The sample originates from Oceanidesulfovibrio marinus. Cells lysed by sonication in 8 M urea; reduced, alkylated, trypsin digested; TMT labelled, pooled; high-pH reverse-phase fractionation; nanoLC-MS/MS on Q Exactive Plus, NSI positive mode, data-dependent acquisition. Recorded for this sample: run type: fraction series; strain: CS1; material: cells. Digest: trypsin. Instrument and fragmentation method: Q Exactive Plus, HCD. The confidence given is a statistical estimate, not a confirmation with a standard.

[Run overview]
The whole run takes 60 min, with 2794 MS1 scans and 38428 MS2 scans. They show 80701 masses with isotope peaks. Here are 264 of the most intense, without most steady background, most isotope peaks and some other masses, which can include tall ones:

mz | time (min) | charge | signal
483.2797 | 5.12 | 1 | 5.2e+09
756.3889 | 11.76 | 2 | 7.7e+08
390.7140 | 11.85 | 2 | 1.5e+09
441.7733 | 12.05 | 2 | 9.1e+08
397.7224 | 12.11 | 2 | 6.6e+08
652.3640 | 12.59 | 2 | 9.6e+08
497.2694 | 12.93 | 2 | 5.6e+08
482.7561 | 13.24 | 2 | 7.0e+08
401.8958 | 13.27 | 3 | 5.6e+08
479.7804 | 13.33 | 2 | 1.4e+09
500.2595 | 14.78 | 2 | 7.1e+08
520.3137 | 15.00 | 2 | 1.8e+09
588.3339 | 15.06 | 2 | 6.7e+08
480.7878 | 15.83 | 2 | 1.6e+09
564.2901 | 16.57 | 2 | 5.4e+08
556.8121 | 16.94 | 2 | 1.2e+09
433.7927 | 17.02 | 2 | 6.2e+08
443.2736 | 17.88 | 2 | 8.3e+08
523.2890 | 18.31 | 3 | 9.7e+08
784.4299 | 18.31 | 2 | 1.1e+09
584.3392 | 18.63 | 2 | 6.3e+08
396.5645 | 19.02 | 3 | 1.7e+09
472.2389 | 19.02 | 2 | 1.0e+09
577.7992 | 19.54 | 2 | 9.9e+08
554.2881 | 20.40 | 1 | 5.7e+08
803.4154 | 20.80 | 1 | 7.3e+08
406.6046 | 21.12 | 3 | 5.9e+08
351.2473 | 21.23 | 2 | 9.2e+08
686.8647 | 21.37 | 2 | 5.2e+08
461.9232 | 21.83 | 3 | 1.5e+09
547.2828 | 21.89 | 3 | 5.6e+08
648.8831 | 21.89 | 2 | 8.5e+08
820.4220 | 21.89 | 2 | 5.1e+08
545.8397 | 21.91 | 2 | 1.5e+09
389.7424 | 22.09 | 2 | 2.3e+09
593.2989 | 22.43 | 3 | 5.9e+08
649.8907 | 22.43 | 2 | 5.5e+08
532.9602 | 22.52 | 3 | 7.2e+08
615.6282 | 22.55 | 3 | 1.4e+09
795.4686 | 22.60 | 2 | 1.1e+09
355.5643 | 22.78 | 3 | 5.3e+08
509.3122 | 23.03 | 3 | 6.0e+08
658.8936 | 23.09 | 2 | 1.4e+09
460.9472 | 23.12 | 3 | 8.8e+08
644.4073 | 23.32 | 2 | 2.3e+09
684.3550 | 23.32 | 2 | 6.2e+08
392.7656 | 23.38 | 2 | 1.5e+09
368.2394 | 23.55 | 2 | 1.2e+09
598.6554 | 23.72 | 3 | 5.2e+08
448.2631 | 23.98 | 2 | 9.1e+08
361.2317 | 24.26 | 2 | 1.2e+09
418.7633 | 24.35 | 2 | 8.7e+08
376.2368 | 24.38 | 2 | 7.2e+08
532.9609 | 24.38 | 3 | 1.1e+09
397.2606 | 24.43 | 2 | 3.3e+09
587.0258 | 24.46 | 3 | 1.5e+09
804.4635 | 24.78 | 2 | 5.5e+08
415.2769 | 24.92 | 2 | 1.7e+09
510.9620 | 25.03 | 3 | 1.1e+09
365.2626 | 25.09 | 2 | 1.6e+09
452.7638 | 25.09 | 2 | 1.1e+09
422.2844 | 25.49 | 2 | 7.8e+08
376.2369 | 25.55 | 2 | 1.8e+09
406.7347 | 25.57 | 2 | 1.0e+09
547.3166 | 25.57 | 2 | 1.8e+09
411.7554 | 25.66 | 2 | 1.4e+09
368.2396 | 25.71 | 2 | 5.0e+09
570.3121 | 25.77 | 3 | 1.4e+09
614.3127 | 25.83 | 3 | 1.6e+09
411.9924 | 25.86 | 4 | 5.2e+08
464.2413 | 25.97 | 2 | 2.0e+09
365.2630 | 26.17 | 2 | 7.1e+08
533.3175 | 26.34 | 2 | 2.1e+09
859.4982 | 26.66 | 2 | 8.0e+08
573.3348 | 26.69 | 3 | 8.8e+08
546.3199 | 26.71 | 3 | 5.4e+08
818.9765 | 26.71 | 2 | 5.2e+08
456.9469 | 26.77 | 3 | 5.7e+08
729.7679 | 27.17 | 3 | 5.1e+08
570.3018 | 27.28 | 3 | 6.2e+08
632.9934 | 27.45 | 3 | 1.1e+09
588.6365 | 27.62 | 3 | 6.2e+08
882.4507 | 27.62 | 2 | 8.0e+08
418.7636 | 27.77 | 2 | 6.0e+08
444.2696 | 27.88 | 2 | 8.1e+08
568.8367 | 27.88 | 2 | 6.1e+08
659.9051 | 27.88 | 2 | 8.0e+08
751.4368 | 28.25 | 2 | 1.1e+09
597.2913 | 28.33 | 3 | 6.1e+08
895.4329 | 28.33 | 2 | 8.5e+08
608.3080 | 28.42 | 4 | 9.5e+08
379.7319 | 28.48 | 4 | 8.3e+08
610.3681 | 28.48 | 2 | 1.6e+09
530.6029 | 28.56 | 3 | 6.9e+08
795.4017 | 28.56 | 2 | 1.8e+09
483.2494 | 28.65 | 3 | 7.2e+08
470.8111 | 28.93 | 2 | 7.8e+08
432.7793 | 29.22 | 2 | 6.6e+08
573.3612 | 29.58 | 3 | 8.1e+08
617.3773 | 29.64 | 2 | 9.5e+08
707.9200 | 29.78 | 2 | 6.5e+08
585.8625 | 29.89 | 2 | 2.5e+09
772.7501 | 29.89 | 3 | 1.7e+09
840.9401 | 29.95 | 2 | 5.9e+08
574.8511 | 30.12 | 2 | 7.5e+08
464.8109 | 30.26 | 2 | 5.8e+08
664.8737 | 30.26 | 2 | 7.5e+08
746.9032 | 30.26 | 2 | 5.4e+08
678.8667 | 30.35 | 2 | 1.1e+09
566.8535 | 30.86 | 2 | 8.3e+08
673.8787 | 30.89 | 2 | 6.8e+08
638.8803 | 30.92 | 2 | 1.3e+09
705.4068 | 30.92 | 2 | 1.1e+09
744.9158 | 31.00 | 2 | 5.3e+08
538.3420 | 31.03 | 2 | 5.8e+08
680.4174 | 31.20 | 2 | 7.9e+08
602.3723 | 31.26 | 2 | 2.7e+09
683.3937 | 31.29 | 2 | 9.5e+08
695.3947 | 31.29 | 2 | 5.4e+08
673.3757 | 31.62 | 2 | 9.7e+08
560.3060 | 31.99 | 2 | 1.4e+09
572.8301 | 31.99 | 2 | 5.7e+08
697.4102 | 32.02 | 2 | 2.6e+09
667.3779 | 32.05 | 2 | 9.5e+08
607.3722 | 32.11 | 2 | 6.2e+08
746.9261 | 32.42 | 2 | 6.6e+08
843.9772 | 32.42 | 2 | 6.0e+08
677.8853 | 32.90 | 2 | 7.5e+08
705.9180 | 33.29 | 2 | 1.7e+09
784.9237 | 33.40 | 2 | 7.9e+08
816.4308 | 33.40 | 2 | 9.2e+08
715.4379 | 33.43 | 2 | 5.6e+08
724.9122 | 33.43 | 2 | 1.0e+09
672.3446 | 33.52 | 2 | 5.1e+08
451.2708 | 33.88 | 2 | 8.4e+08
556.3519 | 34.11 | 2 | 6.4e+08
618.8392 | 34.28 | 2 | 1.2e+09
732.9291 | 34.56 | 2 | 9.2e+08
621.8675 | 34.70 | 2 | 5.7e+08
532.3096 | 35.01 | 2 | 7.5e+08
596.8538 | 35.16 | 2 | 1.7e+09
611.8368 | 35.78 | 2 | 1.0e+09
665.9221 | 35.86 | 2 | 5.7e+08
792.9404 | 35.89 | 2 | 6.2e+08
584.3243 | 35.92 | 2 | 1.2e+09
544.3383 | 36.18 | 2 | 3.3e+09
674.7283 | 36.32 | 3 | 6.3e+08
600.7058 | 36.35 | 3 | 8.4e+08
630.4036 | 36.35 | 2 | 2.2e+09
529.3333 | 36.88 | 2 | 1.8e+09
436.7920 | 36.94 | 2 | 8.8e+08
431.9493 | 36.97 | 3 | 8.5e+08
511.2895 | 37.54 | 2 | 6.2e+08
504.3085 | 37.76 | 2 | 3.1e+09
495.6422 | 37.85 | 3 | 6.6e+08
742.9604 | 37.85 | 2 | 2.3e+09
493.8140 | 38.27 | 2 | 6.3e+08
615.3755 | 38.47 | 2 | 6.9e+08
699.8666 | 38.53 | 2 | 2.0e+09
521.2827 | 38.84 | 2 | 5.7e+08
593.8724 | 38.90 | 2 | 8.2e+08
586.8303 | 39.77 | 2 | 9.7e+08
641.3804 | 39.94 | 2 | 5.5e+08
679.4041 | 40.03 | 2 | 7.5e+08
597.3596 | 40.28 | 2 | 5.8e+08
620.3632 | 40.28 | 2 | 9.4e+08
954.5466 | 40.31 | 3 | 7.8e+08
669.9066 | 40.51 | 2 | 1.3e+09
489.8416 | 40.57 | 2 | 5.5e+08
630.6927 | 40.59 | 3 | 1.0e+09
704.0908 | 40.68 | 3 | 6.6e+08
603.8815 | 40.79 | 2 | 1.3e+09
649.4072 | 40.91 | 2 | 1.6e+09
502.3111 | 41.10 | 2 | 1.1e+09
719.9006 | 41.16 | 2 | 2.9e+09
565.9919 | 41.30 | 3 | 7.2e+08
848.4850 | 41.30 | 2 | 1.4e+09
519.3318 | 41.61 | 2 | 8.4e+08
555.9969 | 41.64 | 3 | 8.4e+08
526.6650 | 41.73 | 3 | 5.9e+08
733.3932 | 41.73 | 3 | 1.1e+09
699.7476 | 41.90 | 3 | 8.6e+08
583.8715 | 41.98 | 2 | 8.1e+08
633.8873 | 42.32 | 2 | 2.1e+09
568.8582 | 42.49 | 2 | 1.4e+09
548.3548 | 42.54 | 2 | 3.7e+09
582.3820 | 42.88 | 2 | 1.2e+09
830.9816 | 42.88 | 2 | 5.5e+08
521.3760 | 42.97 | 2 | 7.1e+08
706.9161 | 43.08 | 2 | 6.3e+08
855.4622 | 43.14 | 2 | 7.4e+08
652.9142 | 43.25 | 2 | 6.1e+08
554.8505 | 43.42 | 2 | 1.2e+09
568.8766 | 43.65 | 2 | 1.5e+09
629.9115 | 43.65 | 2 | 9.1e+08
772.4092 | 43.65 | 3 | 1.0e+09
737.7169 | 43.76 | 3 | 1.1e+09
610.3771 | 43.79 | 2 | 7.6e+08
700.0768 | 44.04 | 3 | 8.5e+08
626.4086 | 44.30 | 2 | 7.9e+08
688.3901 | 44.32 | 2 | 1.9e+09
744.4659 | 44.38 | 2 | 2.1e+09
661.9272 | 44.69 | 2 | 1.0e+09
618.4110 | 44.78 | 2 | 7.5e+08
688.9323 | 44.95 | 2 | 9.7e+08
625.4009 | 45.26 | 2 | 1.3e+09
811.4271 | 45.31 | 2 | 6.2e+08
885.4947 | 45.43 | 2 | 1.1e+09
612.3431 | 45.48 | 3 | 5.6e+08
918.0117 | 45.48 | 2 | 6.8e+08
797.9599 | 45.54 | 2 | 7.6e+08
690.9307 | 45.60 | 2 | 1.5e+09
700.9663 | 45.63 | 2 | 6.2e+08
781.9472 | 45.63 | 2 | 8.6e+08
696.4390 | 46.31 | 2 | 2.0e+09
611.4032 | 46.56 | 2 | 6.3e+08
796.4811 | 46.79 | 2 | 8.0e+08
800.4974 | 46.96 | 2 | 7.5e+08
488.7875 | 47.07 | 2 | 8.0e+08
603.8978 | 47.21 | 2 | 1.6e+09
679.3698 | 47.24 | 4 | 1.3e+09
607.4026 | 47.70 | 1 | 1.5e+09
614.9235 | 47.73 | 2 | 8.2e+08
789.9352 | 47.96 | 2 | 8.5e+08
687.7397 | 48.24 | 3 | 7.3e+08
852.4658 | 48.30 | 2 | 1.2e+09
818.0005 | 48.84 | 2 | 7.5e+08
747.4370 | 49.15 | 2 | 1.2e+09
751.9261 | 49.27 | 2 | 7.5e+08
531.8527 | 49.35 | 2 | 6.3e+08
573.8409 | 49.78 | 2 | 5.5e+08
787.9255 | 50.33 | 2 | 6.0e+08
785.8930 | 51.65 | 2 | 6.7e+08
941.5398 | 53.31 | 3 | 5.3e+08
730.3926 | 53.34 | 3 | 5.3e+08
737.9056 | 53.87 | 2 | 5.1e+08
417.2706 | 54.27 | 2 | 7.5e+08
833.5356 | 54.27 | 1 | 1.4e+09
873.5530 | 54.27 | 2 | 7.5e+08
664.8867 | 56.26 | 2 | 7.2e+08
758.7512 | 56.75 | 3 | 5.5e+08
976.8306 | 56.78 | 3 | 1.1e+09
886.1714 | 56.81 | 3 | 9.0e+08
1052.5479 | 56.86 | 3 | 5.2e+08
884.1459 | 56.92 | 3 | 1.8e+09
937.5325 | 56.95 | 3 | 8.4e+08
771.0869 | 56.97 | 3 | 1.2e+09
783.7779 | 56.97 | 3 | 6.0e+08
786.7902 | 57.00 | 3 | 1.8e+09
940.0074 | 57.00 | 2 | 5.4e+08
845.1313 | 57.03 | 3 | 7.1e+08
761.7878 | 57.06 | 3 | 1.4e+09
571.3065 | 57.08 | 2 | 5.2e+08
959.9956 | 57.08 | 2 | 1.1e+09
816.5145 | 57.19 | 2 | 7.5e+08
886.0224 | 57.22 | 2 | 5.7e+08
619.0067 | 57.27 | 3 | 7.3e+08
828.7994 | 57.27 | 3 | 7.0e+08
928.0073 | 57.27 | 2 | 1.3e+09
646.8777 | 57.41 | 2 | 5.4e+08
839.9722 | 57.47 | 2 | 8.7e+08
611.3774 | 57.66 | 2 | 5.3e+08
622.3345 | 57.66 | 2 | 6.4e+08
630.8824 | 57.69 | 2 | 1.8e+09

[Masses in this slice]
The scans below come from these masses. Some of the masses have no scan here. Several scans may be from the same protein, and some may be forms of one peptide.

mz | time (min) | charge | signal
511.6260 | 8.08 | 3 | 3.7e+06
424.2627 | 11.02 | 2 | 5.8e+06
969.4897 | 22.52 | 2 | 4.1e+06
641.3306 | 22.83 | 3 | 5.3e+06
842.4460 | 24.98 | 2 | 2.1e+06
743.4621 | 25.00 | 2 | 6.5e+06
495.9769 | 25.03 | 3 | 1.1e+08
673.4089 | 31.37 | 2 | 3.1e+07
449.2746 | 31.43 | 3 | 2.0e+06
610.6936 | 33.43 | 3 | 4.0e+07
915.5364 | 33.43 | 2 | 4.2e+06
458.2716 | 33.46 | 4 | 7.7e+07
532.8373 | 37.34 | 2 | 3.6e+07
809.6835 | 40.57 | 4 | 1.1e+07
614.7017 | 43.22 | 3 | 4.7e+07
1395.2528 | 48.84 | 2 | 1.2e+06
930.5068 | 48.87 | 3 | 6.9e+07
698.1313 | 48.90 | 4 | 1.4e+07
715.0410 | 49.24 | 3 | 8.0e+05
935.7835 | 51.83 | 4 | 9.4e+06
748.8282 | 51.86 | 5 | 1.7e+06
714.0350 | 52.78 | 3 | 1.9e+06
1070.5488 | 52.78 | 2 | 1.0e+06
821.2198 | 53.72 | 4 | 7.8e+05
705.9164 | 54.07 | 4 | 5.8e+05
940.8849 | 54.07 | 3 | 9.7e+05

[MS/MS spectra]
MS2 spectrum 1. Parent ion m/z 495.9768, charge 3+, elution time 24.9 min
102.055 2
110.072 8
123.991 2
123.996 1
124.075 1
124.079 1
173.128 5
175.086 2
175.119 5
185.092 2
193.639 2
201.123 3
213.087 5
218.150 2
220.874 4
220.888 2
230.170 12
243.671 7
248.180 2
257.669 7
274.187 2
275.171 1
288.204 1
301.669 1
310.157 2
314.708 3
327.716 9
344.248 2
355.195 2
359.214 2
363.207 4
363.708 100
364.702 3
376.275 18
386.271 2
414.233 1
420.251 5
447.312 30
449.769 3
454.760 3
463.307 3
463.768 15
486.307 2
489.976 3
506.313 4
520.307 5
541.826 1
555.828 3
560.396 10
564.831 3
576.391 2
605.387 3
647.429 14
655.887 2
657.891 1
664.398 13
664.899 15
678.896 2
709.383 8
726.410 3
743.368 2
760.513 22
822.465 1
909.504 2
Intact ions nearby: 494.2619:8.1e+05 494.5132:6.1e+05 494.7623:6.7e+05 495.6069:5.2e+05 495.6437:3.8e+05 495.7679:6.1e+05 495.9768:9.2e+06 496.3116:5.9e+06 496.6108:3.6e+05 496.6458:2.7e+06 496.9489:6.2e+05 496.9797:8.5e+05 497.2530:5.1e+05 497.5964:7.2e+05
Ions assigned: 376.275 (y1), 447.312 (y2), 560.396 (y3), 647.429 (y4), 760.513 (y5), 386.271 (b1), 193.639 (b1^2), 257.669 (b2^2), 726.410 (b4), 363.708 (b4^2), 420.251 (b5^2), 463.768 (b6^2), 520.307 (b7^2), 555.828 (b8^2), 541.826 (y8-H2O^2), 709.383 (b4-NH3), 355.195 (b4-NH3^2), 822.465 (b5-NH3), 909.504 (b6-NH3), 454.760 (b6-H2O^2), 489.976 (p-H2O^3), 173.128 (internal IS-CO), 185.092 (internal PD-CO), 201.123 (internal IS), 213.087 (internal PD), 230.170 (whole tag)
Best candidate: [+229.1629]-RQPDISLAK[+229.1629], 0.99

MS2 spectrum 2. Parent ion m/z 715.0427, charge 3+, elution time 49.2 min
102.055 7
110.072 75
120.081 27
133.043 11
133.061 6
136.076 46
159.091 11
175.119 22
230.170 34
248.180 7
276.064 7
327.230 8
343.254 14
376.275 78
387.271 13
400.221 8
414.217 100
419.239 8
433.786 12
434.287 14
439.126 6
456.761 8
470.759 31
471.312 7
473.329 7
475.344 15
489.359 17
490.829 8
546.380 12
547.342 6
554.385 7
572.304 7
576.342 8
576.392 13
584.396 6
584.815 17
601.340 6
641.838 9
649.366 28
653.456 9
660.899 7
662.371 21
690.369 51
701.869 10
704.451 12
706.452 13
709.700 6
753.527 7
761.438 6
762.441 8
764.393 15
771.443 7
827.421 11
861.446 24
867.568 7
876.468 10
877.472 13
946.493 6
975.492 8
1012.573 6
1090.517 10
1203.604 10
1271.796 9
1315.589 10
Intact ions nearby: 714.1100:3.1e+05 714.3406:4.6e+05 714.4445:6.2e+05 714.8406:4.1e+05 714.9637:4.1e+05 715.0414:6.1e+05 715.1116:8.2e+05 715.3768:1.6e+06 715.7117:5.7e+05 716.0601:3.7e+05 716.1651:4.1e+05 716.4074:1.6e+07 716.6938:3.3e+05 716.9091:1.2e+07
Ions assigned: 175.119 (y1), 387.271 (y3), 649.366 (y5), 764.393 (y6), 861.446 (y7), 975.492 (y8), 1090.517 (y9), 1203.604 (y10), 690.369 (b4), 827.421 (b5), 414.217 (b5^2), 470.759 (b6^2), 584.815 (b8^2), 641.838 (b9^2), 662.371 (a4), 102.055 (imm. E), 110.072 (imm. H), 120.081 (imm. F), 230.170 (whole tag)
Best candidate: [+229.1629]-MTVEHLLDNPN[+0.9840]FDVIR, 0.99

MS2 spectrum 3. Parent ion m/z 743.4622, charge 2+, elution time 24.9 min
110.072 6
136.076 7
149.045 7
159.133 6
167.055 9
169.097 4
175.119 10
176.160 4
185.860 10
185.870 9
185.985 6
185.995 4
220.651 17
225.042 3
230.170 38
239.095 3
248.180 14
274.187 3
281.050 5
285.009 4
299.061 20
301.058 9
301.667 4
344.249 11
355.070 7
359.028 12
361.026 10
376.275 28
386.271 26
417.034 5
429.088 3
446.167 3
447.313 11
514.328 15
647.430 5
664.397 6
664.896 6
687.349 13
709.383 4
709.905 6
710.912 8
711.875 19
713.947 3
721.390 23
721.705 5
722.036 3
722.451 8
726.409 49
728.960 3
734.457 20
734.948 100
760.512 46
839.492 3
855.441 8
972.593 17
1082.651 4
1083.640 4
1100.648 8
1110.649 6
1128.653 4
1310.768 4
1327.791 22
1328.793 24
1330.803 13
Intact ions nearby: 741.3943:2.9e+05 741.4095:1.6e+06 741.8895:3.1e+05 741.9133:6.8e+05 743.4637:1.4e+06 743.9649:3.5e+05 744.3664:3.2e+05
Same neutral mass as scan 1, in a different charge state and at about the same time. The peaks in common include that scan's b1, b4, y1, y2, y4 and y5.
Ions assigned: 376.275 (y1), 447.313 (y2), 647.430 (y4), 760.512 (y5), 972.593 (y7), 1100.648 (y8), 386.271 (b1), 514.328 (b2), 726.409 (b4), 839.492 (b5), 1110.649 (b8), 709.383 (b4-NH3), 1082.651 (a8), 734.457 (p-H2O^2), 734.948 (p-NH3^2), 230.170 (whole tag)
Best candidate: [+229.1629]-RQPDISLAK[+229.1629], 0.99

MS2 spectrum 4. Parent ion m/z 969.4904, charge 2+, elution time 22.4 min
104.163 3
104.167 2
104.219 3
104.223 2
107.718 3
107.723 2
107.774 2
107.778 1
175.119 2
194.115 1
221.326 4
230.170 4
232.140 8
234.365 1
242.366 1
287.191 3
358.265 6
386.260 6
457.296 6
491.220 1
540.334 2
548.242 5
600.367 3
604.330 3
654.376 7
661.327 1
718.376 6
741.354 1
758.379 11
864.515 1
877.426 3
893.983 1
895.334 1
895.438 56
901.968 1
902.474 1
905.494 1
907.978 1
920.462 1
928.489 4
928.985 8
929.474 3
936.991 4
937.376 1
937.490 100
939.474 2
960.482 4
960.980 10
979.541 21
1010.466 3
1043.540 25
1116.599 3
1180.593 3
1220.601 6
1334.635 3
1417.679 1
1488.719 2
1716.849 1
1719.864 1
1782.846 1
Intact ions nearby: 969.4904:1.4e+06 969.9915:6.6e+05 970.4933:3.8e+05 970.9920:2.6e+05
Ions assigned: no assignments
Best candidate: unidentified

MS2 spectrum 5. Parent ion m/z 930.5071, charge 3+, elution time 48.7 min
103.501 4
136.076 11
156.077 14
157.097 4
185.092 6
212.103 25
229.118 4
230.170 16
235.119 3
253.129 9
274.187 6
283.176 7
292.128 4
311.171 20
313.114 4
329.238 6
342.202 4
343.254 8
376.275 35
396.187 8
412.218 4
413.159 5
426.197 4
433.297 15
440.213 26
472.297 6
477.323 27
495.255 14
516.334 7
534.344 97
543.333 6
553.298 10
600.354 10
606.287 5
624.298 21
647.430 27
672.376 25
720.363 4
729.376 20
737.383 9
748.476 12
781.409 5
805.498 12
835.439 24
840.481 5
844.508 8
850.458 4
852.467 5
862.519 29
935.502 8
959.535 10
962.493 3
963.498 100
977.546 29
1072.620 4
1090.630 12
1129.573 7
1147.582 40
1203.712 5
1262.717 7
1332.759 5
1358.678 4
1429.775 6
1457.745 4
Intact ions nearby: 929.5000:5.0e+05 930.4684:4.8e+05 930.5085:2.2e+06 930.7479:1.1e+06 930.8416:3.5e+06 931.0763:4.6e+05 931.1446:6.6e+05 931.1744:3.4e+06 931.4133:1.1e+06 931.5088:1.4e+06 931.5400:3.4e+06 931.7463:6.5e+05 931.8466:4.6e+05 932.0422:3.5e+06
Ions assigned: 376.275 (y1), 477.323 (y2), 534.344 (y3), 647.430 (y4), 748.476 (y5), 805.498 (y6), 862.519 (y7), 977.546 (y8), 1090.630 (y9), 1203.712 (y10), 1332.759 (y11), 343.254 (b1), 472.297 (b2), 543.333 (b3), 672.376 (b4), 835.439 (b5), 963.498 (b6), 1147.582 (b8), 1358.678 (b10), 1457.745 (b11), 516.334 (y3-H2O), 844.508 (y7-H2O), 959.535 (y8-H2O), 1072.620 (y9-H2O), 1129.573 (b8-H2O), 935.502 (a6), 157.097 (internal PS-CO), 185.092 (internal PS), 212.103 (internal PN), 229.118 (internal VE), 292.128 (internal YQ), 311.171 (internal PNV), 342.202 (internal VEL), 396.187 (internal PSPN), 440.213 (internal PNVE), 495.255 (internal PSPNV), 553.298 (internal PNVEL), 624.298 (internal PSPNVE), 136.076 (imm. Y), 230.170 (whole tag)
Best candidate: [+229.1629]-LEAEYQPSPNVELLDGGTLGTK[+229.1629], 0.99

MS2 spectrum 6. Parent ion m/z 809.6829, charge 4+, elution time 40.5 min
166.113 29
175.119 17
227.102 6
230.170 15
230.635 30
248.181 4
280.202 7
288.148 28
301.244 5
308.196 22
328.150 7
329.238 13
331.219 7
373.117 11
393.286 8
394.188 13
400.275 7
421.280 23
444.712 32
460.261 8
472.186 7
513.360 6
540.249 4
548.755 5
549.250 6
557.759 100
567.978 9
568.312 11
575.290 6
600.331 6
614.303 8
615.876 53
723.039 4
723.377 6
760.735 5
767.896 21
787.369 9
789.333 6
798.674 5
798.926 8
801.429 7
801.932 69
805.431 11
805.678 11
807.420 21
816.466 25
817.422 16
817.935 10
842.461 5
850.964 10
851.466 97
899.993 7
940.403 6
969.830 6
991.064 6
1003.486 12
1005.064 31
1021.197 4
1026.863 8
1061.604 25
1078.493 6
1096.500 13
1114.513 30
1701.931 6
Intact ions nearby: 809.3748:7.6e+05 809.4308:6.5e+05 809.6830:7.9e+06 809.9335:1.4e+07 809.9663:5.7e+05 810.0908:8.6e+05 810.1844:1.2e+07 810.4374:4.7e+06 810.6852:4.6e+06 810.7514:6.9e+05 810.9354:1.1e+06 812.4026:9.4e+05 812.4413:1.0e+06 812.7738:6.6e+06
Ions assigned: 175.119 (y1), 331.219 (y2), 166.113 (y2^2), 460.261 (y3), 230.635 (y3^2), 575.290 (y4), 288.148 (y4^2), 787.369 (y6), 394.188 (y6^2), 444.712 (y7^2), 1114.513 (y9), 557.759 (y9^2), 614.303 (y10^2), 767.896 (y13^2), 1003.486 (y17^2), 807.420 (y19^3), 969.830 (y24^3), 329.238 (b1), 400.275 (b2), 513.360 (b3), 816.466 (b6), 615.876 (b8^2), 801.932 (b11^2), 1701.931 (b12), 851.466 (b12^2), 899.993 (b13^2), 1005.064 (b15^2), 1061.604 (b16^2), 1021.197 (b24^3), 1096.500 (y9-H2O), 548.755 (y9-H2O^2), 549.250 (y9-NH3^2), 842.461 (b12-H2O^2), 301.244 (a1), 805.431 (p-NH3^4), 227.102 (internal PE), 308.196 (internal PPL), 328.150 (internal PET), 373.117 (internal PC[+57.0215]D), 421.280 (internal PPLI), 472.186 (internal PC[+57.0215]DV), 230.170 (whole tag), 805.678 (p-NH3^4 M+1)
Best candidate: [+229.1629]-VALTSDGK[+229.1629]PC[+57.0215]DVPPLIPETPDDERR, 0.99

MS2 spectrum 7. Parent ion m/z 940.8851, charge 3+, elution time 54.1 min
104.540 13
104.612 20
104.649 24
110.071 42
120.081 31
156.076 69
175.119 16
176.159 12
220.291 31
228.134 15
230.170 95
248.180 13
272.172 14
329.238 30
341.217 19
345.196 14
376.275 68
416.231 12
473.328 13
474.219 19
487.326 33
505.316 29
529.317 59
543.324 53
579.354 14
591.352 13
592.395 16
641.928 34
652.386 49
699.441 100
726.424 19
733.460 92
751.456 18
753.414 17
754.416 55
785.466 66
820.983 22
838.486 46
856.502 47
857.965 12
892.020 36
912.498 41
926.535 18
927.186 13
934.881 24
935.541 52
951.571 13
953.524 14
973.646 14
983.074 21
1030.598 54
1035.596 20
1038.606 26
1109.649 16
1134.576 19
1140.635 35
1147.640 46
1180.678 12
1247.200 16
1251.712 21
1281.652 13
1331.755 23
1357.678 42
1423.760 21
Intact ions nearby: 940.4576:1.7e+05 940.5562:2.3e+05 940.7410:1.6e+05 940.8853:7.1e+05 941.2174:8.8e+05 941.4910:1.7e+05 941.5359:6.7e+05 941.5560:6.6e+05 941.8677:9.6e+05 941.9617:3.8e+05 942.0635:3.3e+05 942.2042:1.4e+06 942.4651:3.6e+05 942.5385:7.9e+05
Ions assigned: 376.275 (y1), 505.316 (y2), 652.386 (y3), 751.456 (y4), 838.486 (y5), 951.571 (y6), 1038.606 (y7), 1109.649 (y8), 1180.678 (y9), 1251.712 (y10), 1423.760 (y12), 329.238 (b1), 973.646 (b5), 487.326 (b5^2), 592.395 (b7^2), 641.928 (b8^2), 699.441 (b9^2), 785.466 (b11^2), 820.983 (b12^2), 856.502 (b13^2), 892.020 (b14^2), 935.541 (b15^2), 1035.596 (b17^2), 926.535 (b15-H2O^2), 983.074 (b16-H2O^2), 934.881 (p-H2O^3), 120.081 (imm. F), 230.170 (whole tag)
Best candidate: [+229.1629]-VSSLK[+229.1629]PLVDGDAAASLSVFEK[+229.1629], 0.99

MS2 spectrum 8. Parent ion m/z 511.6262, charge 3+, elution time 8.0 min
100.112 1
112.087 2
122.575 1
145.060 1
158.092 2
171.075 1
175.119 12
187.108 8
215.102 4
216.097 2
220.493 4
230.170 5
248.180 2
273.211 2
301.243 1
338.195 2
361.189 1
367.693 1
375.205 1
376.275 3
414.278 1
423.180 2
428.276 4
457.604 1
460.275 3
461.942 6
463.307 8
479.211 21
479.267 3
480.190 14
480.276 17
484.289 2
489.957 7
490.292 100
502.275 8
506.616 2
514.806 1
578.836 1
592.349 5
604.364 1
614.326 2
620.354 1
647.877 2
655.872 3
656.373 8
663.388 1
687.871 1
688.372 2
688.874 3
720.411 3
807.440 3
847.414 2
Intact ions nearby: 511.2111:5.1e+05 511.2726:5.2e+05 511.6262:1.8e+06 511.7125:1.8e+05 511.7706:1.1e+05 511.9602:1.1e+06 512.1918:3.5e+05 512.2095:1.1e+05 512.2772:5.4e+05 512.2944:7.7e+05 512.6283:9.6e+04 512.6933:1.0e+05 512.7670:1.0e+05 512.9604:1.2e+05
Ions assigned: 175.119 (y1), 614.326 (y6), 514.806 (y8^2), 578.836 (y9^2), 460.275 (b4^2), 158.092 (y1-NH3), 122.575 (y2-H2O^2), 490.292 (p-CH4SO^3), 112.087 (imm. R-NH3), 230.170 (whole tag)
Best candidate: [+229.1629]-M[+15.9949]QGK[+229.1629]PPSASR, 0.65

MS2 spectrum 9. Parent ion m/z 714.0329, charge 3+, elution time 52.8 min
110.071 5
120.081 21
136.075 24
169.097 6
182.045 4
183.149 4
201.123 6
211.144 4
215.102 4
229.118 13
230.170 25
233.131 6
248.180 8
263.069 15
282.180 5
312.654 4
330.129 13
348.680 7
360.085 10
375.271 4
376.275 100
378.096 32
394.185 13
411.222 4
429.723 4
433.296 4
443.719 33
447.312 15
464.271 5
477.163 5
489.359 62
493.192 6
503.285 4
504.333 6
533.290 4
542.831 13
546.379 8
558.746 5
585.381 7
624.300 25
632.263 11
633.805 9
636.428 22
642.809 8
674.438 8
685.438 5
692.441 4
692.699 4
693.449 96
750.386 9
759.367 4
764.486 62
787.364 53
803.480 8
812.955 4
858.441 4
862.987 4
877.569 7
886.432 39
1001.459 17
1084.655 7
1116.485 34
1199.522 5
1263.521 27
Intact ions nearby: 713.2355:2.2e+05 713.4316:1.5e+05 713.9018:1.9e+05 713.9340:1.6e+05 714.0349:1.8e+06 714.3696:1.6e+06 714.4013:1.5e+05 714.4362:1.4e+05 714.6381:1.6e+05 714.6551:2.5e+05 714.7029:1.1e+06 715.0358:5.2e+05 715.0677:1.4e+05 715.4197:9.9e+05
Ions assigned: 376.275 (y1), 489.359 (y2), 636.428 (y3), 693.449 (y4), 764.486 (y5), 877.569 (y6), 464.271 (b2), 624.300 (b3), 787.364 (b4), 886.432 (b5), 1001.459 (b6), 1116.485 (b7), 1263.521 (b8), 750.386 (y11-NH3^2), 1199.522 (b8-CH4SO), 759.367 (a4), 858.441 (a5), 692.699 (p-CH4SO^3), 215.102 (internal VD), 263.069 (internal DM[+15.9949]), 330.129 (internal VDD), 378.096 (internal DDM[+15.9949]), 477.163 (internal VDDM[+15.9949]), 493.192 (internal YVDD), 120.081 (imm. F), 136.075 (imm. Y), 230.170 (whole tag)
Best candidate: [+229.1629]-SFC[+57.0215]YVDDM[+15.9949]IAGFIK[+229.1629], 0.99

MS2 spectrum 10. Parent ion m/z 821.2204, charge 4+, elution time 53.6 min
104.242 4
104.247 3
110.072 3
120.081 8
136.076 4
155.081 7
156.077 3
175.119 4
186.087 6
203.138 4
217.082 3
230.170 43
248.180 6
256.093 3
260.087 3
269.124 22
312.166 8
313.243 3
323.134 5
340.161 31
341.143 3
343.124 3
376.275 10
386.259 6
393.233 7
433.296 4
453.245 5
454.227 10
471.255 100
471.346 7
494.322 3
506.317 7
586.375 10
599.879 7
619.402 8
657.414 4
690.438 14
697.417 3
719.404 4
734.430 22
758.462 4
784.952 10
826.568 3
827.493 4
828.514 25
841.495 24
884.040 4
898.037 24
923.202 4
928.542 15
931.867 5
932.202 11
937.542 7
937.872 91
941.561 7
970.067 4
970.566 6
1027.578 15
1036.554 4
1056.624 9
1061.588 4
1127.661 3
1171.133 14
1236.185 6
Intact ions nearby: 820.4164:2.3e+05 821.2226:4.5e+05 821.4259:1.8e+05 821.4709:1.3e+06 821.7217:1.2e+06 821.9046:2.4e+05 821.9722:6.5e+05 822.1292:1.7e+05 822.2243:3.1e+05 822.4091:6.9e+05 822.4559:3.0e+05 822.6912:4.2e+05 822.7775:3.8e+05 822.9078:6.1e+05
Ions assigned: 203.138 (y2), 471.255 (y5), 828.514 (y6), 1056.624 (y8), 1127.661 (y9), 393.233 (b1), 506.317 (b2), 619.402 (b3), 690.438 (b4), 599.879 (b9^2), 734.430 (b12^2), 784.952 (b13^2), 841.495 (b14^2), 898.037 (b15^2), 941.561 (b16^2), 970.067 (b17^2), 1027.578 (b18^2), 1171.133 (b21^2), 937.872 (b23^3), 454.227 (y5-NH3), 155.081 (internal PG), 186.087 (internal NA), 217.082 (internal DT), 260.087 (internal SGD), 269.124 (internal PGN), 340.161 (internal PGNA), 471.346 (internal IK[+229.1629]), 586.375 (internal DIK[+229.1629]), 657.414 (internal ADIK[+229.1629]), 136.076 (imm. Y), 230.170 (whole tag), 970.566 (b17^2 M+1)
Best candidate: [+229.1629]-YILAPVGVRPGDTLLSGDTADIK[+229.1629]PGNAL, 0.99

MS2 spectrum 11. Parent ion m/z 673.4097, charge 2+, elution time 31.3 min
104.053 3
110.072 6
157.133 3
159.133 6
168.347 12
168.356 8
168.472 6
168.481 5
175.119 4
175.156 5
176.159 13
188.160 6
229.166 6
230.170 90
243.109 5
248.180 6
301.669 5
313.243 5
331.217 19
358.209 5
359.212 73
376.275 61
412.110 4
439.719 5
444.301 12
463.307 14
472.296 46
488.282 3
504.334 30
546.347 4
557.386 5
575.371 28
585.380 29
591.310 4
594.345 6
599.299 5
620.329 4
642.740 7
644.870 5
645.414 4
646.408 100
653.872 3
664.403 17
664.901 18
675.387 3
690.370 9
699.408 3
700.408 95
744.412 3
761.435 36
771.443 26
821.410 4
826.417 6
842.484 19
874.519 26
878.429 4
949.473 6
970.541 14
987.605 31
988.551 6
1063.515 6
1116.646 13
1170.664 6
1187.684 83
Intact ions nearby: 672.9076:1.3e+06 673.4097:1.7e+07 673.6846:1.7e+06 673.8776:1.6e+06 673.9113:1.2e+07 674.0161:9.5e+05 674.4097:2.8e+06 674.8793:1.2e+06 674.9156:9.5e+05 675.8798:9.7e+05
Ions assigned: 376.275 (y1), 504.334 (y2), 575.371 (y3), 646.408 (y4), 761.435 (y5), 874.519 (y6), 987.605 (y7), 359.212 (b1), 472.296 (b2), 585.380 (b3), 700.408 (b4), 771.443 (b5), 842.484 (b6), 970.541 (b7), 744.412 (y5-NH3), 331.217 (a1), 444.301 (a2), 557.386 (a3), 664.403 (p-H2O^2), 664.901 (p-NH3^2), 230.170 (whole tag)
Best candidate: [+229.1629]-ELLDAAQK[+229.1629], 0.99

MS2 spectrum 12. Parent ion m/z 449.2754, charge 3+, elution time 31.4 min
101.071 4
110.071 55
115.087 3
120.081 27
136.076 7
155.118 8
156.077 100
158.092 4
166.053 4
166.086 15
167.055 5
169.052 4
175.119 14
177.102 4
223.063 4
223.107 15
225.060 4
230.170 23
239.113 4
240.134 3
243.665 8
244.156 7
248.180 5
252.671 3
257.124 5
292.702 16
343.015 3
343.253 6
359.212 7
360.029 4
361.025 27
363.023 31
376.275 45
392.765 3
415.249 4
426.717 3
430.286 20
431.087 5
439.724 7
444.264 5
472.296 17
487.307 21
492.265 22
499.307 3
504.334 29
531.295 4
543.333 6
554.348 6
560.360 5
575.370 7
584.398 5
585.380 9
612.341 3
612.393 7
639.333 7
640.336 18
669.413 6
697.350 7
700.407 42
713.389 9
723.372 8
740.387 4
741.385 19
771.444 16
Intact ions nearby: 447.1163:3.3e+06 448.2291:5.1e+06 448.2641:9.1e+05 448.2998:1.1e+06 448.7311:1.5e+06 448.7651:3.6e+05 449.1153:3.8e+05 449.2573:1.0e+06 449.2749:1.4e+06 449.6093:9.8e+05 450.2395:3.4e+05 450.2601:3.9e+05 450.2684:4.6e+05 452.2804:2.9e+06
The same neutral mass as scan 11, at another charge and at about the same time. Recurring here: scan 11's b1, b2, b3, b4, b5, y1, y2 and y3.
Ions assigned: 376.275 (y1), 504.334 (y2), 252.671 (y2^2), 575.370 (y3), 359.212 (b1), 472.296 (b2), 585.380 (b3), 700.407 (b4), 771.444 (b5), 487.307 (y2-NH3), 244.156 (y2-NH3^2), 101.071 (imm. Q), 230.170 (whole tag)
Best candidate: [+229.1629]-ELLDAAQK[+229.1629], 0.99

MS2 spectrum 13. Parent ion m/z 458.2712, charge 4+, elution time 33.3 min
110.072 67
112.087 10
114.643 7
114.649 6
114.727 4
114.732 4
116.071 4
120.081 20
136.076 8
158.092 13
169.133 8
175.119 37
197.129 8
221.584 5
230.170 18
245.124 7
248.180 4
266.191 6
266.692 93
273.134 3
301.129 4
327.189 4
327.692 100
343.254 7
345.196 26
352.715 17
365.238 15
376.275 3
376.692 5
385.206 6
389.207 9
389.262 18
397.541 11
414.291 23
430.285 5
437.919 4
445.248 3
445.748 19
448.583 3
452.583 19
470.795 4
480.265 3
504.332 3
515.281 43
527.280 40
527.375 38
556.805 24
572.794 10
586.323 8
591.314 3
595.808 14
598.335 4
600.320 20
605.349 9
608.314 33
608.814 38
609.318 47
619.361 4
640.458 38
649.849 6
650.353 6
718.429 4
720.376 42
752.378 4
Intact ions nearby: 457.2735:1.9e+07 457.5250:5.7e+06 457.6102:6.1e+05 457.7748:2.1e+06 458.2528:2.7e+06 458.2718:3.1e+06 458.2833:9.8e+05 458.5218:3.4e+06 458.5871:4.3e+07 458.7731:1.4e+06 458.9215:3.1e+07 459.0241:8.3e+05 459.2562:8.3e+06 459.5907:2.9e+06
Ions assigned: 175.119 (y1), 266.692 (y2^2), 352.715 (y4^2), 445.748 (y6^2), 527.280 (y7^2), 595.808 (y8^2), 397.541 (y8^3), 343.254 (b1), 414.291 (b2), 527.375 (b3), 640.458 (b4), 389.262 (b5^2), 470.795 (b6^2), 649.849 (b10^2), 158.092 (y1-NH3), 273.134 (internal HY-CO), 301.129 (internal HY), 110.072 (imm. H), 112.087 (imm. R-NH3), 136.076 (imm. Y), 230.170 (whole tag), 650.353 (b10^2 M+1)
Best candidate: [+229.1629]-IALLHYADGDK[+229.1629]R, 0.99

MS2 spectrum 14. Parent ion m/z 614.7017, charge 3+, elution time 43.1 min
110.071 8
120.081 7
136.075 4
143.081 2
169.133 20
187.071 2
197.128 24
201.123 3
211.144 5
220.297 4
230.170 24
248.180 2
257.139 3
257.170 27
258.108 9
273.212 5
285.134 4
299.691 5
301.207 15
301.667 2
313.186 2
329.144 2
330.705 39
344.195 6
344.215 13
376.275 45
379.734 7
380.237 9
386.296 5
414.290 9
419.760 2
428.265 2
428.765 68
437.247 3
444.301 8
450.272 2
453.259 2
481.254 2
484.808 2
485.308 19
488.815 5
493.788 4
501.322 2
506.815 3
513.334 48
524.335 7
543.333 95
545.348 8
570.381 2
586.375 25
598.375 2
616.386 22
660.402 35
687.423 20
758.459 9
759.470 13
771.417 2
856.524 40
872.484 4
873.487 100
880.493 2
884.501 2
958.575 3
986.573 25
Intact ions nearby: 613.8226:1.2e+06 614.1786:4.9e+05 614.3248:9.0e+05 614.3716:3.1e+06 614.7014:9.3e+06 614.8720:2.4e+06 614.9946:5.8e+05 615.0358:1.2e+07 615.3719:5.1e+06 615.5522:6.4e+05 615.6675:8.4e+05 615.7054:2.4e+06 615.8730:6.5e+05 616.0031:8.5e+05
Ions assigned: 376.275 (y1), 513.334 (y2), 257.170 (y2^2), 660.402 (y3), 330.705 (y3^2), 759.470 (y4), 380.237 (y4^2), 856.524 (y5), 428.765 (y5^2), 485.308 (y6^2), 444.301 (b2), 545.348 (b3), 616.386 (b4), 687.423 (b5), 758.459 (b6), 873.487 (b7), 986.573 (b8), 598.375 (b4-H2O), 958.575 (a8), 143.081 (internal AA), 169.133 (internal PV-CO), 187.071 (internal AD), 197.128 (internal PV), 211.144 (internal IP), 257.139 (internal FH-CO), 258.108 (internal AAD), 285.134 (internal FH), 329.144 (internal AAAD), 344.195 (internal PVF), 481.254 (internal PVFH), 110.071 (imm. H), 120.081 (imm. F), 230.170 (whole tag)
Best candidate: [+229.1629]-TITAAADIPVFHK[+229.1629], 0.99

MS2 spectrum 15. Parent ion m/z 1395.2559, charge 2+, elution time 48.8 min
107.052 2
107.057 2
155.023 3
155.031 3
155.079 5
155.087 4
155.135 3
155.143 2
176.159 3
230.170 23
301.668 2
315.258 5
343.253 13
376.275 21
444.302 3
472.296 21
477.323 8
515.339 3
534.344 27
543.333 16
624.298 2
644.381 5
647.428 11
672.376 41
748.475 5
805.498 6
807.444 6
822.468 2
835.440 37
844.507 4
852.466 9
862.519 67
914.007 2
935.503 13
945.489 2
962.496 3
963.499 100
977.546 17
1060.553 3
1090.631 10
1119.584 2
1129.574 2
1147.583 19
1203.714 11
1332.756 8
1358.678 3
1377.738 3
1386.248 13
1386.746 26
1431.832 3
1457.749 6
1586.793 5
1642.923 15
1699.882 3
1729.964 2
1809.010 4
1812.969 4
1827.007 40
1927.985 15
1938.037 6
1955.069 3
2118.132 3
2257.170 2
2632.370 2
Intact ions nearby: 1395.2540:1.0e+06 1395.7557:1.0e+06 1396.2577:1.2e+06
The same neutral mass as scan 5, in a different charge state and at about the same time. Recurring here: scan 5's y4, y5, y6, y7, y8, y9, y10 and y11.
Ions assigned: 376.275 (y1), 477.323 (y2), 534.344 (y3), 647.428 (y4), 748.475 (y5), 805.498 (y6), 862.519 (y7), 977.546 (y8), 1090.631 (y9), 1203.714 (y10), 1332.756 (y11), 1431.832 (y12), 1642.923 (y14), 1729.964 (y15), 1827.007 (y16), 914.007 (y16^2), 1955.069 (y17), 2118.132 (y18), 343.253 (b1), 472.296 (b2), 543.333 (b3), 672.376 (b4), 835.440 (b5), 963.499 (b6), 1060.553 (b7), 1147.583 (b8), 1358.678 (b10), 1457.749 (b11), 1586.793 (b12), 1699.882 (b13), 1812.969 (b14), 1927.985 (b15), 844.507 (y7-H2O), 1809.010 (y16-H2O), 1938.037 (y17-NH3), 945.489 (b6-H2O), 1129.574 (b8-H2O), 315.258 (a1), 444.302 (a2), 515.339 (a3), 644.381 (a4), 807.444 (a5), 935.503 (a6), 1119.584 (a8), 1386.248 (p-H2O^2), 1386.746 (p-NH3^2), 624.298 (internal PSPNVE), 230.170 (whole tag)
Best candidate: [+229.1629]-LEAEYQPSPNVELLDGGTLGTK[+229.1629], 0.99

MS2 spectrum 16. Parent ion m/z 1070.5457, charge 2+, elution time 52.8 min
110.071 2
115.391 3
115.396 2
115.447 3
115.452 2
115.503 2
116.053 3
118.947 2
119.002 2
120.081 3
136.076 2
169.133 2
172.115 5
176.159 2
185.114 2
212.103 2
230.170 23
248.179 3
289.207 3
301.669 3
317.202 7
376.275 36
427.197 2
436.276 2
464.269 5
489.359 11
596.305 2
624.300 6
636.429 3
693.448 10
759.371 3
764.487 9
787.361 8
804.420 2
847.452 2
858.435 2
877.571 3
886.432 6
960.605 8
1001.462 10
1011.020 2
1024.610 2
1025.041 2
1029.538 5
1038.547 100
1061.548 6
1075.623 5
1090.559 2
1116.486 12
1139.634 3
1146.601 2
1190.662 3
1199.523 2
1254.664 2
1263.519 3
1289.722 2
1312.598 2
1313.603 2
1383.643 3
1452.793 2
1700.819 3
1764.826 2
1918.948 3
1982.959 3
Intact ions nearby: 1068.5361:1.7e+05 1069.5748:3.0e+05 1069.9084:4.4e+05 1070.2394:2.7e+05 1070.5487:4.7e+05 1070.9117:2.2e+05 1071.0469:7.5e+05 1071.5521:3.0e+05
Same neutral mass as scan 9, at another charge and at about the same time. The peaks in common include that scan's b7, b8, y1, y2, y3, y4, y5 and y6.
Ions assigned: 376.275 (y1), 489.359 (y2), 636.429 (y3), 693.448 (y4), 764.487 (y5), 877.571 (y6), 1024.610 (y7), 1139.634 (y8), 1254.664 (y9), 317.202 (b1), 464.269 (b2), 624.300 (b3), 787.361 (b4), 886.432 (b5), 1001.462 (b6), 1116.486 (b7), 1263.519 (b8), 1764.826 (b13), 960.605 (y7-CH4SO), 1190.662 (y9-CH4SO), 1289.722 (y10-CH4SO), 1452.793 (y11-CH4SO), 1199.523 (b8-CH4SO), 1383.643 (b10-CH4SO), 1700.819 (b13-CH4SO), 289.207 (a1), 436.276 (a2), 596.305 (a3), 759.371 (a4), 858.435 (a5), 1038.547 (p-CH4SO^2), 1061.548 (p-H2O^2), 120.081 (imm. F), 136.076 (imm. Y), 230.170 (whole tag)
Best candidate: [+229.1629]-SFC[+57.0215]YVDDM[+15.9949]IAGFIK[+229.1629], 0.99

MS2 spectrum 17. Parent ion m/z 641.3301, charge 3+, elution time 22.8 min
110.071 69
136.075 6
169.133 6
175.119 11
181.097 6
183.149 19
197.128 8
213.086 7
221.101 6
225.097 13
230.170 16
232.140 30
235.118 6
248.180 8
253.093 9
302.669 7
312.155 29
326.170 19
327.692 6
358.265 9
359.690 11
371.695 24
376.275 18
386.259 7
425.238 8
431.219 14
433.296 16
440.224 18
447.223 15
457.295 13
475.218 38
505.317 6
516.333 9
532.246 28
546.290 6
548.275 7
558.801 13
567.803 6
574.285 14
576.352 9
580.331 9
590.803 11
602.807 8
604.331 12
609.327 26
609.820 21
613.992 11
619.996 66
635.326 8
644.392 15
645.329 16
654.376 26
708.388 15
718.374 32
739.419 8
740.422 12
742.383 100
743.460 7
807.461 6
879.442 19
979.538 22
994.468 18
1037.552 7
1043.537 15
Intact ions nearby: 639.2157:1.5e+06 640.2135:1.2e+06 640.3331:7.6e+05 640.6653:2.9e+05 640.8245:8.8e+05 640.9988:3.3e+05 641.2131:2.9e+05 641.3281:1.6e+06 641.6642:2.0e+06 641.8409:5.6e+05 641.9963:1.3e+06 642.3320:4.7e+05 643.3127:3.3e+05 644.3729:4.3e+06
Ions assigned: 175.119 (y1), 232.140 (y2), 181.097 (y3^2), 532.246 (y6), 645.329 (y7), 742.383 (y8), 371.695 (y8^2), 879.442 (y9), 440.224 (y9^2), 994.468 (y10), 602.807 (y12^2), 386.259 (b2), 457.295 (b3), 604.331 (b4), 718.374 (b5), 1043.537 (b8), 590.803 (b9^2), 431.219 (y9-H2O^2), 654.376 (b5-CH4SO), 979.538 (b8-CH4SO), 358.265 (a2), 619.996 (p-CH4SO^3), 635.326 (p-H2O^3), 225.097 (internal DH-CO), 235.118 (internal HP), 253.093 (internal DH), 326.170 (internal PID), 110.071 (imm. H), 230.170 (whole tag)
Best candidate: [+229.1629]-GVAM[+15.9949]NPIDHPLGGGEGR, 0.99

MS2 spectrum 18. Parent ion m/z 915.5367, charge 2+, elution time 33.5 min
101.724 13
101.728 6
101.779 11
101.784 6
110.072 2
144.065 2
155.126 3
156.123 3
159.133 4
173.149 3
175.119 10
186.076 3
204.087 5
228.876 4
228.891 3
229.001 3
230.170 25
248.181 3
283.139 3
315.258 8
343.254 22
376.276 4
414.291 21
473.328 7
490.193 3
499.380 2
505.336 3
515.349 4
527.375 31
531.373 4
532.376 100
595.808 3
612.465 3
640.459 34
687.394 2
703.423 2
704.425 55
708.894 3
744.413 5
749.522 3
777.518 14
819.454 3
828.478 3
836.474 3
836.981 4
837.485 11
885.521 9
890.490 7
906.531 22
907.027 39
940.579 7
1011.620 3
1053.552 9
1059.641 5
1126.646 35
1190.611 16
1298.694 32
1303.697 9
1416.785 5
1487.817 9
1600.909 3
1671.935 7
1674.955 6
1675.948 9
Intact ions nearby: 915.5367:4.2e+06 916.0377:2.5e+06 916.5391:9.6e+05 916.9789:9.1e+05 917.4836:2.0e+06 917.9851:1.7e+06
The same neutral mass as scan 13, in a different charge state and at about the same time. Shared peaks include that scan's b1, b2, b3, b4, y1 and y8^2.
Ions assigned: 175.119 (y1), 532.376 (y2), 704.425 (y4), 819.454 (y5), 890.490 (y6), 1053.552 (y7), 1190.611 (y8), 595.808 (y8^2), 1303.697 (y9), 1416.785 (y10), 708.894 (y10^2), 1487.817 (y11), 744.413 (y11^2), 343.254 (b1), 414.291 (b2), 527.375 (b3), 640.459 (b4), 777.518 (b5), 940.579 (b6), 1011.620 (b7), 1126.646 (b8), 1298.694 (b10), 828.478 (b11^2), 515.349 (y2-NH3), 687.394 (y4-NH3), 315.258 (a1), 499.380 (a3), 612.465 (a4), 749.522 (a5), 906.531 (p-H2O^2), 907.027 (p-NH3^2), 110.072 (imm. H), 230.170 (whole tag)
Best candidate: [+229.1629]-IALLHYADGDK[+229.1629]R, 0.99

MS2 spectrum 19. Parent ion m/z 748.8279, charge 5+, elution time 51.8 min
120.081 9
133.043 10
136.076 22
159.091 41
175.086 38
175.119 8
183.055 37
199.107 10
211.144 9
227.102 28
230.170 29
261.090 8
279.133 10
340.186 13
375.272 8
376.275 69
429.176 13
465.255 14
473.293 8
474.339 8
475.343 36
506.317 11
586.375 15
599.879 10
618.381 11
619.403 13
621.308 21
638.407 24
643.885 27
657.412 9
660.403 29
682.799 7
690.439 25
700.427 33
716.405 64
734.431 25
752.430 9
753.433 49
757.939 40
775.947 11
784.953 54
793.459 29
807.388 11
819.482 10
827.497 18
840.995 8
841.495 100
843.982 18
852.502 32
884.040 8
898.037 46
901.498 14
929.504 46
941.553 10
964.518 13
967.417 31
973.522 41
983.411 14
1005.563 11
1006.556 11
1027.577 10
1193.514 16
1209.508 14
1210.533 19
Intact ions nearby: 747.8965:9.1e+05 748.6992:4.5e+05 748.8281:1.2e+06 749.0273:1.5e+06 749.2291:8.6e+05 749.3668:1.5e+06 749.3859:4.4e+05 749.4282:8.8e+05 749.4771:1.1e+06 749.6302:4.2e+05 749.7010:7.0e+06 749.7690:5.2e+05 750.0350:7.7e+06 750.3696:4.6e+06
Relative to scan 10, this peptide measures about 458.25 Da heavier. Recurring here: that scan's b4, b9^2, b12^2, b13^2, b14^2, b15^2, b16^2 and b18^2. Moved by the same mass: scan 10's y5 to 929.504 (y9 here).
Ions assigned: 175.119 (y1), 660.403 (y6), 929.504 (y9), 465.255 (y9^2), 643.885 (y10^2), 700.427 (y11^2), 757.939 (y12^2), 793.459 (y13^2), 843.982 (y14^2), 901.498 (y15^2), 973.522 (y17^2), 506.317 (b2), 619.403 (b3), 690.439 (b4), 599.879 (b9^2), 734.431 (b12^2), 784.953 (b13^2), 841.495 (b14^2), 898.037 (b15^2), 941.553 (b16^2), 1027.577 (b18^2), 964.518 (y17-H2O^2), 775.947 (b13-H2O^2), 586.375 (internal DIK[+229.1629]), 657.412 (internal ADIK[+229.1629]), 136.076 (imm. Y), 230.170 (whole tag)
Best candidate: [+229.1629]-YILAPVGVRPGDTLLSGDTADIK[+229.1629]PGN[+0.9840]ALTLSR, 0.95

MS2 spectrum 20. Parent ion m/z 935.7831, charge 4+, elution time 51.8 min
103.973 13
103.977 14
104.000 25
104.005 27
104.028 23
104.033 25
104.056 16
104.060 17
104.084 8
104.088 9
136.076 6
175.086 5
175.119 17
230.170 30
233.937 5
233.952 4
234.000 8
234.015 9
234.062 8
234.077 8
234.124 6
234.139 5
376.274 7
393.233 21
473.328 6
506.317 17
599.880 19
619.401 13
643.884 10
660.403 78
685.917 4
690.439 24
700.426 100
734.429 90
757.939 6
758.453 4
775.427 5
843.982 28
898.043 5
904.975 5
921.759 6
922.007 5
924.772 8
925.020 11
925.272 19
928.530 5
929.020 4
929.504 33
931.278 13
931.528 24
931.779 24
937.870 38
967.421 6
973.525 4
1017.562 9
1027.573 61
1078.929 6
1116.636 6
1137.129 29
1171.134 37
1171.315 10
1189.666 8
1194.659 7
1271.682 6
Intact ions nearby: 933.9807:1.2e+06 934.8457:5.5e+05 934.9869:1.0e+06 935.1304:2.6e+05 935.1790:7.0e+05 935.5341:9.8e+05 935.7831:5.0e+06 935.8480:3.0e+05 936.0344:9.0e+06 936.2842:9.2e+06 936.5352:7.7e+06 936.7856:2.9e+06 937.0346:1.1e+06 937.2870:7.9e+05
Same neutral mass as scan 19, at another charge and at about the same time. Recurring here: scan 19's y1, y6, y9, y10^2, y11^2, y12^2, y14^2 and y17^2.
Ions assigned: 175.119 (y1), 660.403 (y6), 775.427 (y7), 929.504 (y9), 643.884 (y10^2), 700.426 (y11^2), 757.939 (y12^2), 843.982 (y14^2), 973.525 (y17^2), 1137.129 (y20^2), 1271.682 (y23^2), 1017.562 (y28^3), 1078.929 (y30^3), 1116.636 (y31^3), 393.233 (b1), 506.317 (b2), 619.401 (b3), 690.439 (b4), 599.880 (b9^2), 734.429 (b12^2), 898.043 (b15^2), 1027.573 (b18^2), 1171.134 (b21^2), 937.870 (b23^3), 931.278 (p-H2O^4), 931.528 (p-NH3^4), 136.076 (imm. Y), 230.170 (whole tag), 931.779 (p-NH3^4 M+1)
Best candidate: [+229.1629]-YILAPVGVRPGDTLLSGDTADIK[+229.1629]PGN[+0.9840]ALTLSR, 0.98

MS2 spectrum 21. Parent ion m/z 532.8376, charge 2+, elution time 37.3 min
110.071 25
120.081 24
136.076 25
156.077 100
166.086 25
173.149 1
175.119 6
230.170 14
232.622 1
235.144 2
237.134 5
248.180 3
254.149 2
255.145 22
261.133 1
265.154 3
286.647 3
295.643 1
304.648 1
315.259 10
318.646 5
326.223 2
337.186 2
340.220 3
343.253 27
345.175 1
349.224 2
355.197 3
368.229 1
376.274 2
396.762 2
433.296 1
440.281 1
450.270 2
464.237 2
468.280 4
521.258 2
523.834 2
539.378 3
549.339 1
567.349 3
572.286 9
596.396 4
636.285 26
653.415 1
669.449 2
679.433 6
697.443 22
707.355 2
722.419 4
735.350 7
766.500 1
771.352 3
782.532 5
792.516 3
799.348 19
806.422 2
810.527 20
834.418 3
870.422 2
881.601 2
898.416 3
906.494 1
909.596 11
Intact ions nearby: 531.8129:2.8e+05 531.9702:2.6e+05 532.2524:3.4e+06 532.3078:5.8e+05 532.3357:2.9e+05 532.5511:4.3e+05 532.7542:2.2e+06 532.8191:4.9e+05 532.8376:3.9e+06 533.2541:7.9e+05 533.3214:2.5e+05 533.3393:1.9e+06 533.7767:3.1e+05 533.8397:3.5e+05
Ions assigned: 156.077 (y1), 255.145 (y2), 368.229 (y3), 235.144 (y4^2), 722.419 (y7), 343.253 (b1), 539.378 (b3), 596.396 (b4), 697.443 (b5), 810.527 (b6), 909.596 (b7), 237.134 (y2-H2O), 679.433 (b5-H2O), 792.516 (b6-H2O), 315.259 (a1), 669.449 (a5), 782.532 (a6), 881.601 (a7), 523.834 (p-H2O^2), 254.149 (internal PVG), 355.197 (internal PVGT), 468.280 (internal PVGTI), 567.349 (internal PVGTIV), 110.071 (imm. H), 230.170 (whole tag)
Best candidate: [+229.1629]-IPVGTIVH, 0.99

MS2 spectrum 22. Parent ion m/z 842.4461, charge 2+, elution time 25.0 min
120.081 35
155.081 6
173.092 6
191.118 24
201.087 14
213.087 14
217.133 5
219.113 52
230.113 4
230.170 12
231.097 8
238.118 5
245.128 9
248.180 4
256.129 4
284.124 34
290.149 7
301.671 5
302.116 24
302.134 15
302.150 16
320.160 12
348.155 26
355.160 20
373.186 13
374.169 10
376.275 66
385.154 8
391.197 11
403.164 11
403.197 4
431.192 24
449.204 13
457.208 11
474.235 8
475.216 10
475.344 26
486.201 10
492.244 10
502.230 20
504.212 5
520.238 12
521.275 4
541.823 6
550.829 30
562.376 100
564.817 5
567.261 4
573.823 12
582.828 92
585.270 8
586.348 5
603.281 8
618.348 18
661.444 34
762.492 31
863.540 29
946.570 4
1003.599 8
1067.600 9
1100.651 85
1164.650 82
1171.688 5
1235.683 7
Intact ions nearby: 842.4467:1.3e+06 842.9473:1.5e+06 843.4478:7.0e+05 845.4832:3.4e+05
Ions assigned: 376.275 (y1), 475.344 (y2), 562.376 (y3), 661.444 (y4), 762.492 (y5), 863.540 (y6), 1067.600 (y8), 1164.650 (y9), 582.828 (y9^2), 1235.683 (y10), 618.348 (y10^2), 219.113 (b2), 348.155 (b3), 449.204 (b4), 520.238 (b5), 1003.599 (y8-CH4SO), 1100.651 (y9-CH4SO), 550.829 (y9-CH4SO^2), 573.823 (y9-H2O^2), 1171.688 (y10-CH4SO), 586.348 (y10-CH4SO^2), 431.192 (b4-H2O), 502.230 (b5-H2O), 191.118 (a2), 320.160 (a3), 492.244 (a5), 155.081 (internal PG), 173.092 (internal TA), 201.087 (internal AE), 213.087 (internal ET-H2O), 231.097 (internal ET), 284.124 (internal AET-H2O), 302.116 (internal PGM[+15.9949]), 302.134 (internal AET), 403.164 (internal PGM[+15.9949]T), 504.212 (internal PGM[+15.9949]TT), 603.281 (internal PGM[+15.9949]TTV), 120.081 (imm. F), 230.170 (whole tag)
Best candidate: FAETAPGM[+15.9949]TTVSVK[+229.1629], 0.98

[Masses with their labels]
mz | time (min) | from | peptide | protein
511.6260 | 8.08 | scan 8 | [+229.1629]-M[+15.9949]QGK[+229.1629]PPSASR (uncertain) | Acyl-CoA thioesterase (A0A6P1ZJ13), if the peptide is right
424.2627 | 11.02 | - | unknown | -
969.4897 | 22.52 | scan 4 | unknown | -
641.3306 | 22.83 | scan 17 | [+229.1629]-GVAM[+15.9949]NPIDHPLGGGEGR | rplB
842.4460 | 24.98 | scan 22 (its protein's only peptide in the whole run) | FAETAPGM[+15.9949]TTVSVK[+229.1629] | DUF3568 family protein (A0A6P1ZHF4) (rests on one peptide)
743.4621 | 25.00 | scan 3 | [+229.1629]-RQPDISLAK[+229.1629] | UDP-glucuronate decarboxylase (A0A6P1ZI53)
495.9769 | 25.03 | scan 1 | [+229.1629]-RQPDISLAK[+229.1629] | UDP-glucuronate decarboxylase (A0A6P1ZI53)
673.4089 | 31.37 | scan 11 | [+229.1629]-ELLDAAQK[+229.1629] | Methyl-accepting chemotaxis protein (A0ABX6NH34)
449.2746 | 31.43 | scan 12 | [+229.1629]-ELLDAAQK[+229.1629] | Methyl-accepting chemotaxis protein (A0ABX6NH34)
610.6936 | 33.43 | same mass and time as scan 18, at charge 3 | [+229.1629]-IALLHYADGDK[+229.1629]R | rplB
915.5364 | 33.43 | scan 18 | [+229.1629]-IALLHYADGDK[+229.1629]R | rplB
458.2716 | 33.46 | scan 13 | [+229.1629]-IALLHYADGDK[+229.1629]R | rplB
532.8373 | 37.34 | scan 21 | [+229.1629]-IPVGTIVH | rplB
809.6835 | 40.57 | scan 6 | [+229.1629]-VALTSDGK[+229.1629]PC[+57.0215]DVPPLIPETPDDERR | Acyl-CoA thioesterase (A0A6P1ZJ13)
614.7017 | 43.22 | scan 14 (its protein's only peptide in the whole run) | [+229.1629]-TITAAADIPVFHK[+229.1629] | Altronate hydrolase (A0A6P1ZDA7) (rests on one peptide)
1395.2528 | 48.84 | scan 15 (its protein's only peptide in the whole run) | [+229.1629]-LEAEYQPSPNVELLDGGTLGTK[+229.1629] | hybD (rests on one peptide)
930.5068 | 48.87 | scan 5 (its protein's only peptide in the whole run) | [+229.1629]-LEAEYQPSPNVELLDGGTLGTK[+229.1629] | hybD (rests on one peptide)
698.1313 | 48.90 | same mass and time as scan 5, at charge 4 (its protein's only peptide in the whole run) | [+229.1629]-LEAEYQPSPNVELLDGGTLGTK[+229.1629] | hybD (rests on one peptide)
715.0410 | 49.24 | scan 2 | [+229.1629]-MTVEHLLDNPN[+0.9840]FDVIR | UDP-glucuronate decarboxylase (A0A6P1ZI53)
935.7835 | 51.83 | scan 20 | [+229.1629]-YILAPVGVRPGDTLLSGDTADIK[+229.1629]PGN[+0.9840]ALTLSR | rplB
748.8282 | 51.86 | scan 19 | [+229.1629]-YILAPVGVRPGDTLLSGDTADIK[+229.1629]PGN[+0.9840]ALTLSR | rplB
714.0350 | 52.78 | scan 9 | [+229.1629]-SFC[+57.0215]YVDDM[+15.9949]IAGFIK[+229.1629] | UDP-glucuronate decarboxylase (A0A6P1ZI53)
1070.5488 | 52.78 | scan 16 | [+229.1629]-SFC[+57.0215]YVDDM[+15.9949]IAGFIK[+229.1629] | UDP-glucuronate decarboxylase (A0A6P1ZI53)
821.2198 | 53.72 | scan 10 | [+229.1629]-YILAPVGVRPGDTLLSGDTADIK[+229.1629]PGNAL | rplB
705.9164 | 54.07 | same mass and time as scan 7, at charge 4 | [+229.1629]-VSSLK[+229.1629]PLVDGDAAASLSVFEK[+229.1629] | Methyl-accepting chemotaxis protein (A0ABX6NH34)
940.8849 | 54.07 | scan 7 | [+229.1629]-VSSLK[+229.1629]PLVDGDAAASLSVFEK[+229.1629] | Methyl-accepting chemotaxis protein (A0ABX6NH34)

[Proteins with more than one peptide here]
- Scans 1, 2, 3, 9 and 16: 3 peptides of UDP-glucuronate decarboxylase (DQK91_06120, A0A6P1ZI53). These scans cover residues 43-58, 214-227 and 279-287 of its 336 residues.
- Scans 7, 11 and 12: 2 peptides of Methyl-accepting chemotaxis protein (E8L03_11560, A0ABX6NH34). These scans cover residues 232-252 and 286-293 of its 803 residues.
- Scans 10, 13, 17, 18, 19, 20 and 21: 5 peptides of Large ribosomal subunit protein uL2 (rplB, A0A6P1ZCN1). These scans cover residues 91-142 and 222-238 of its 276 residues.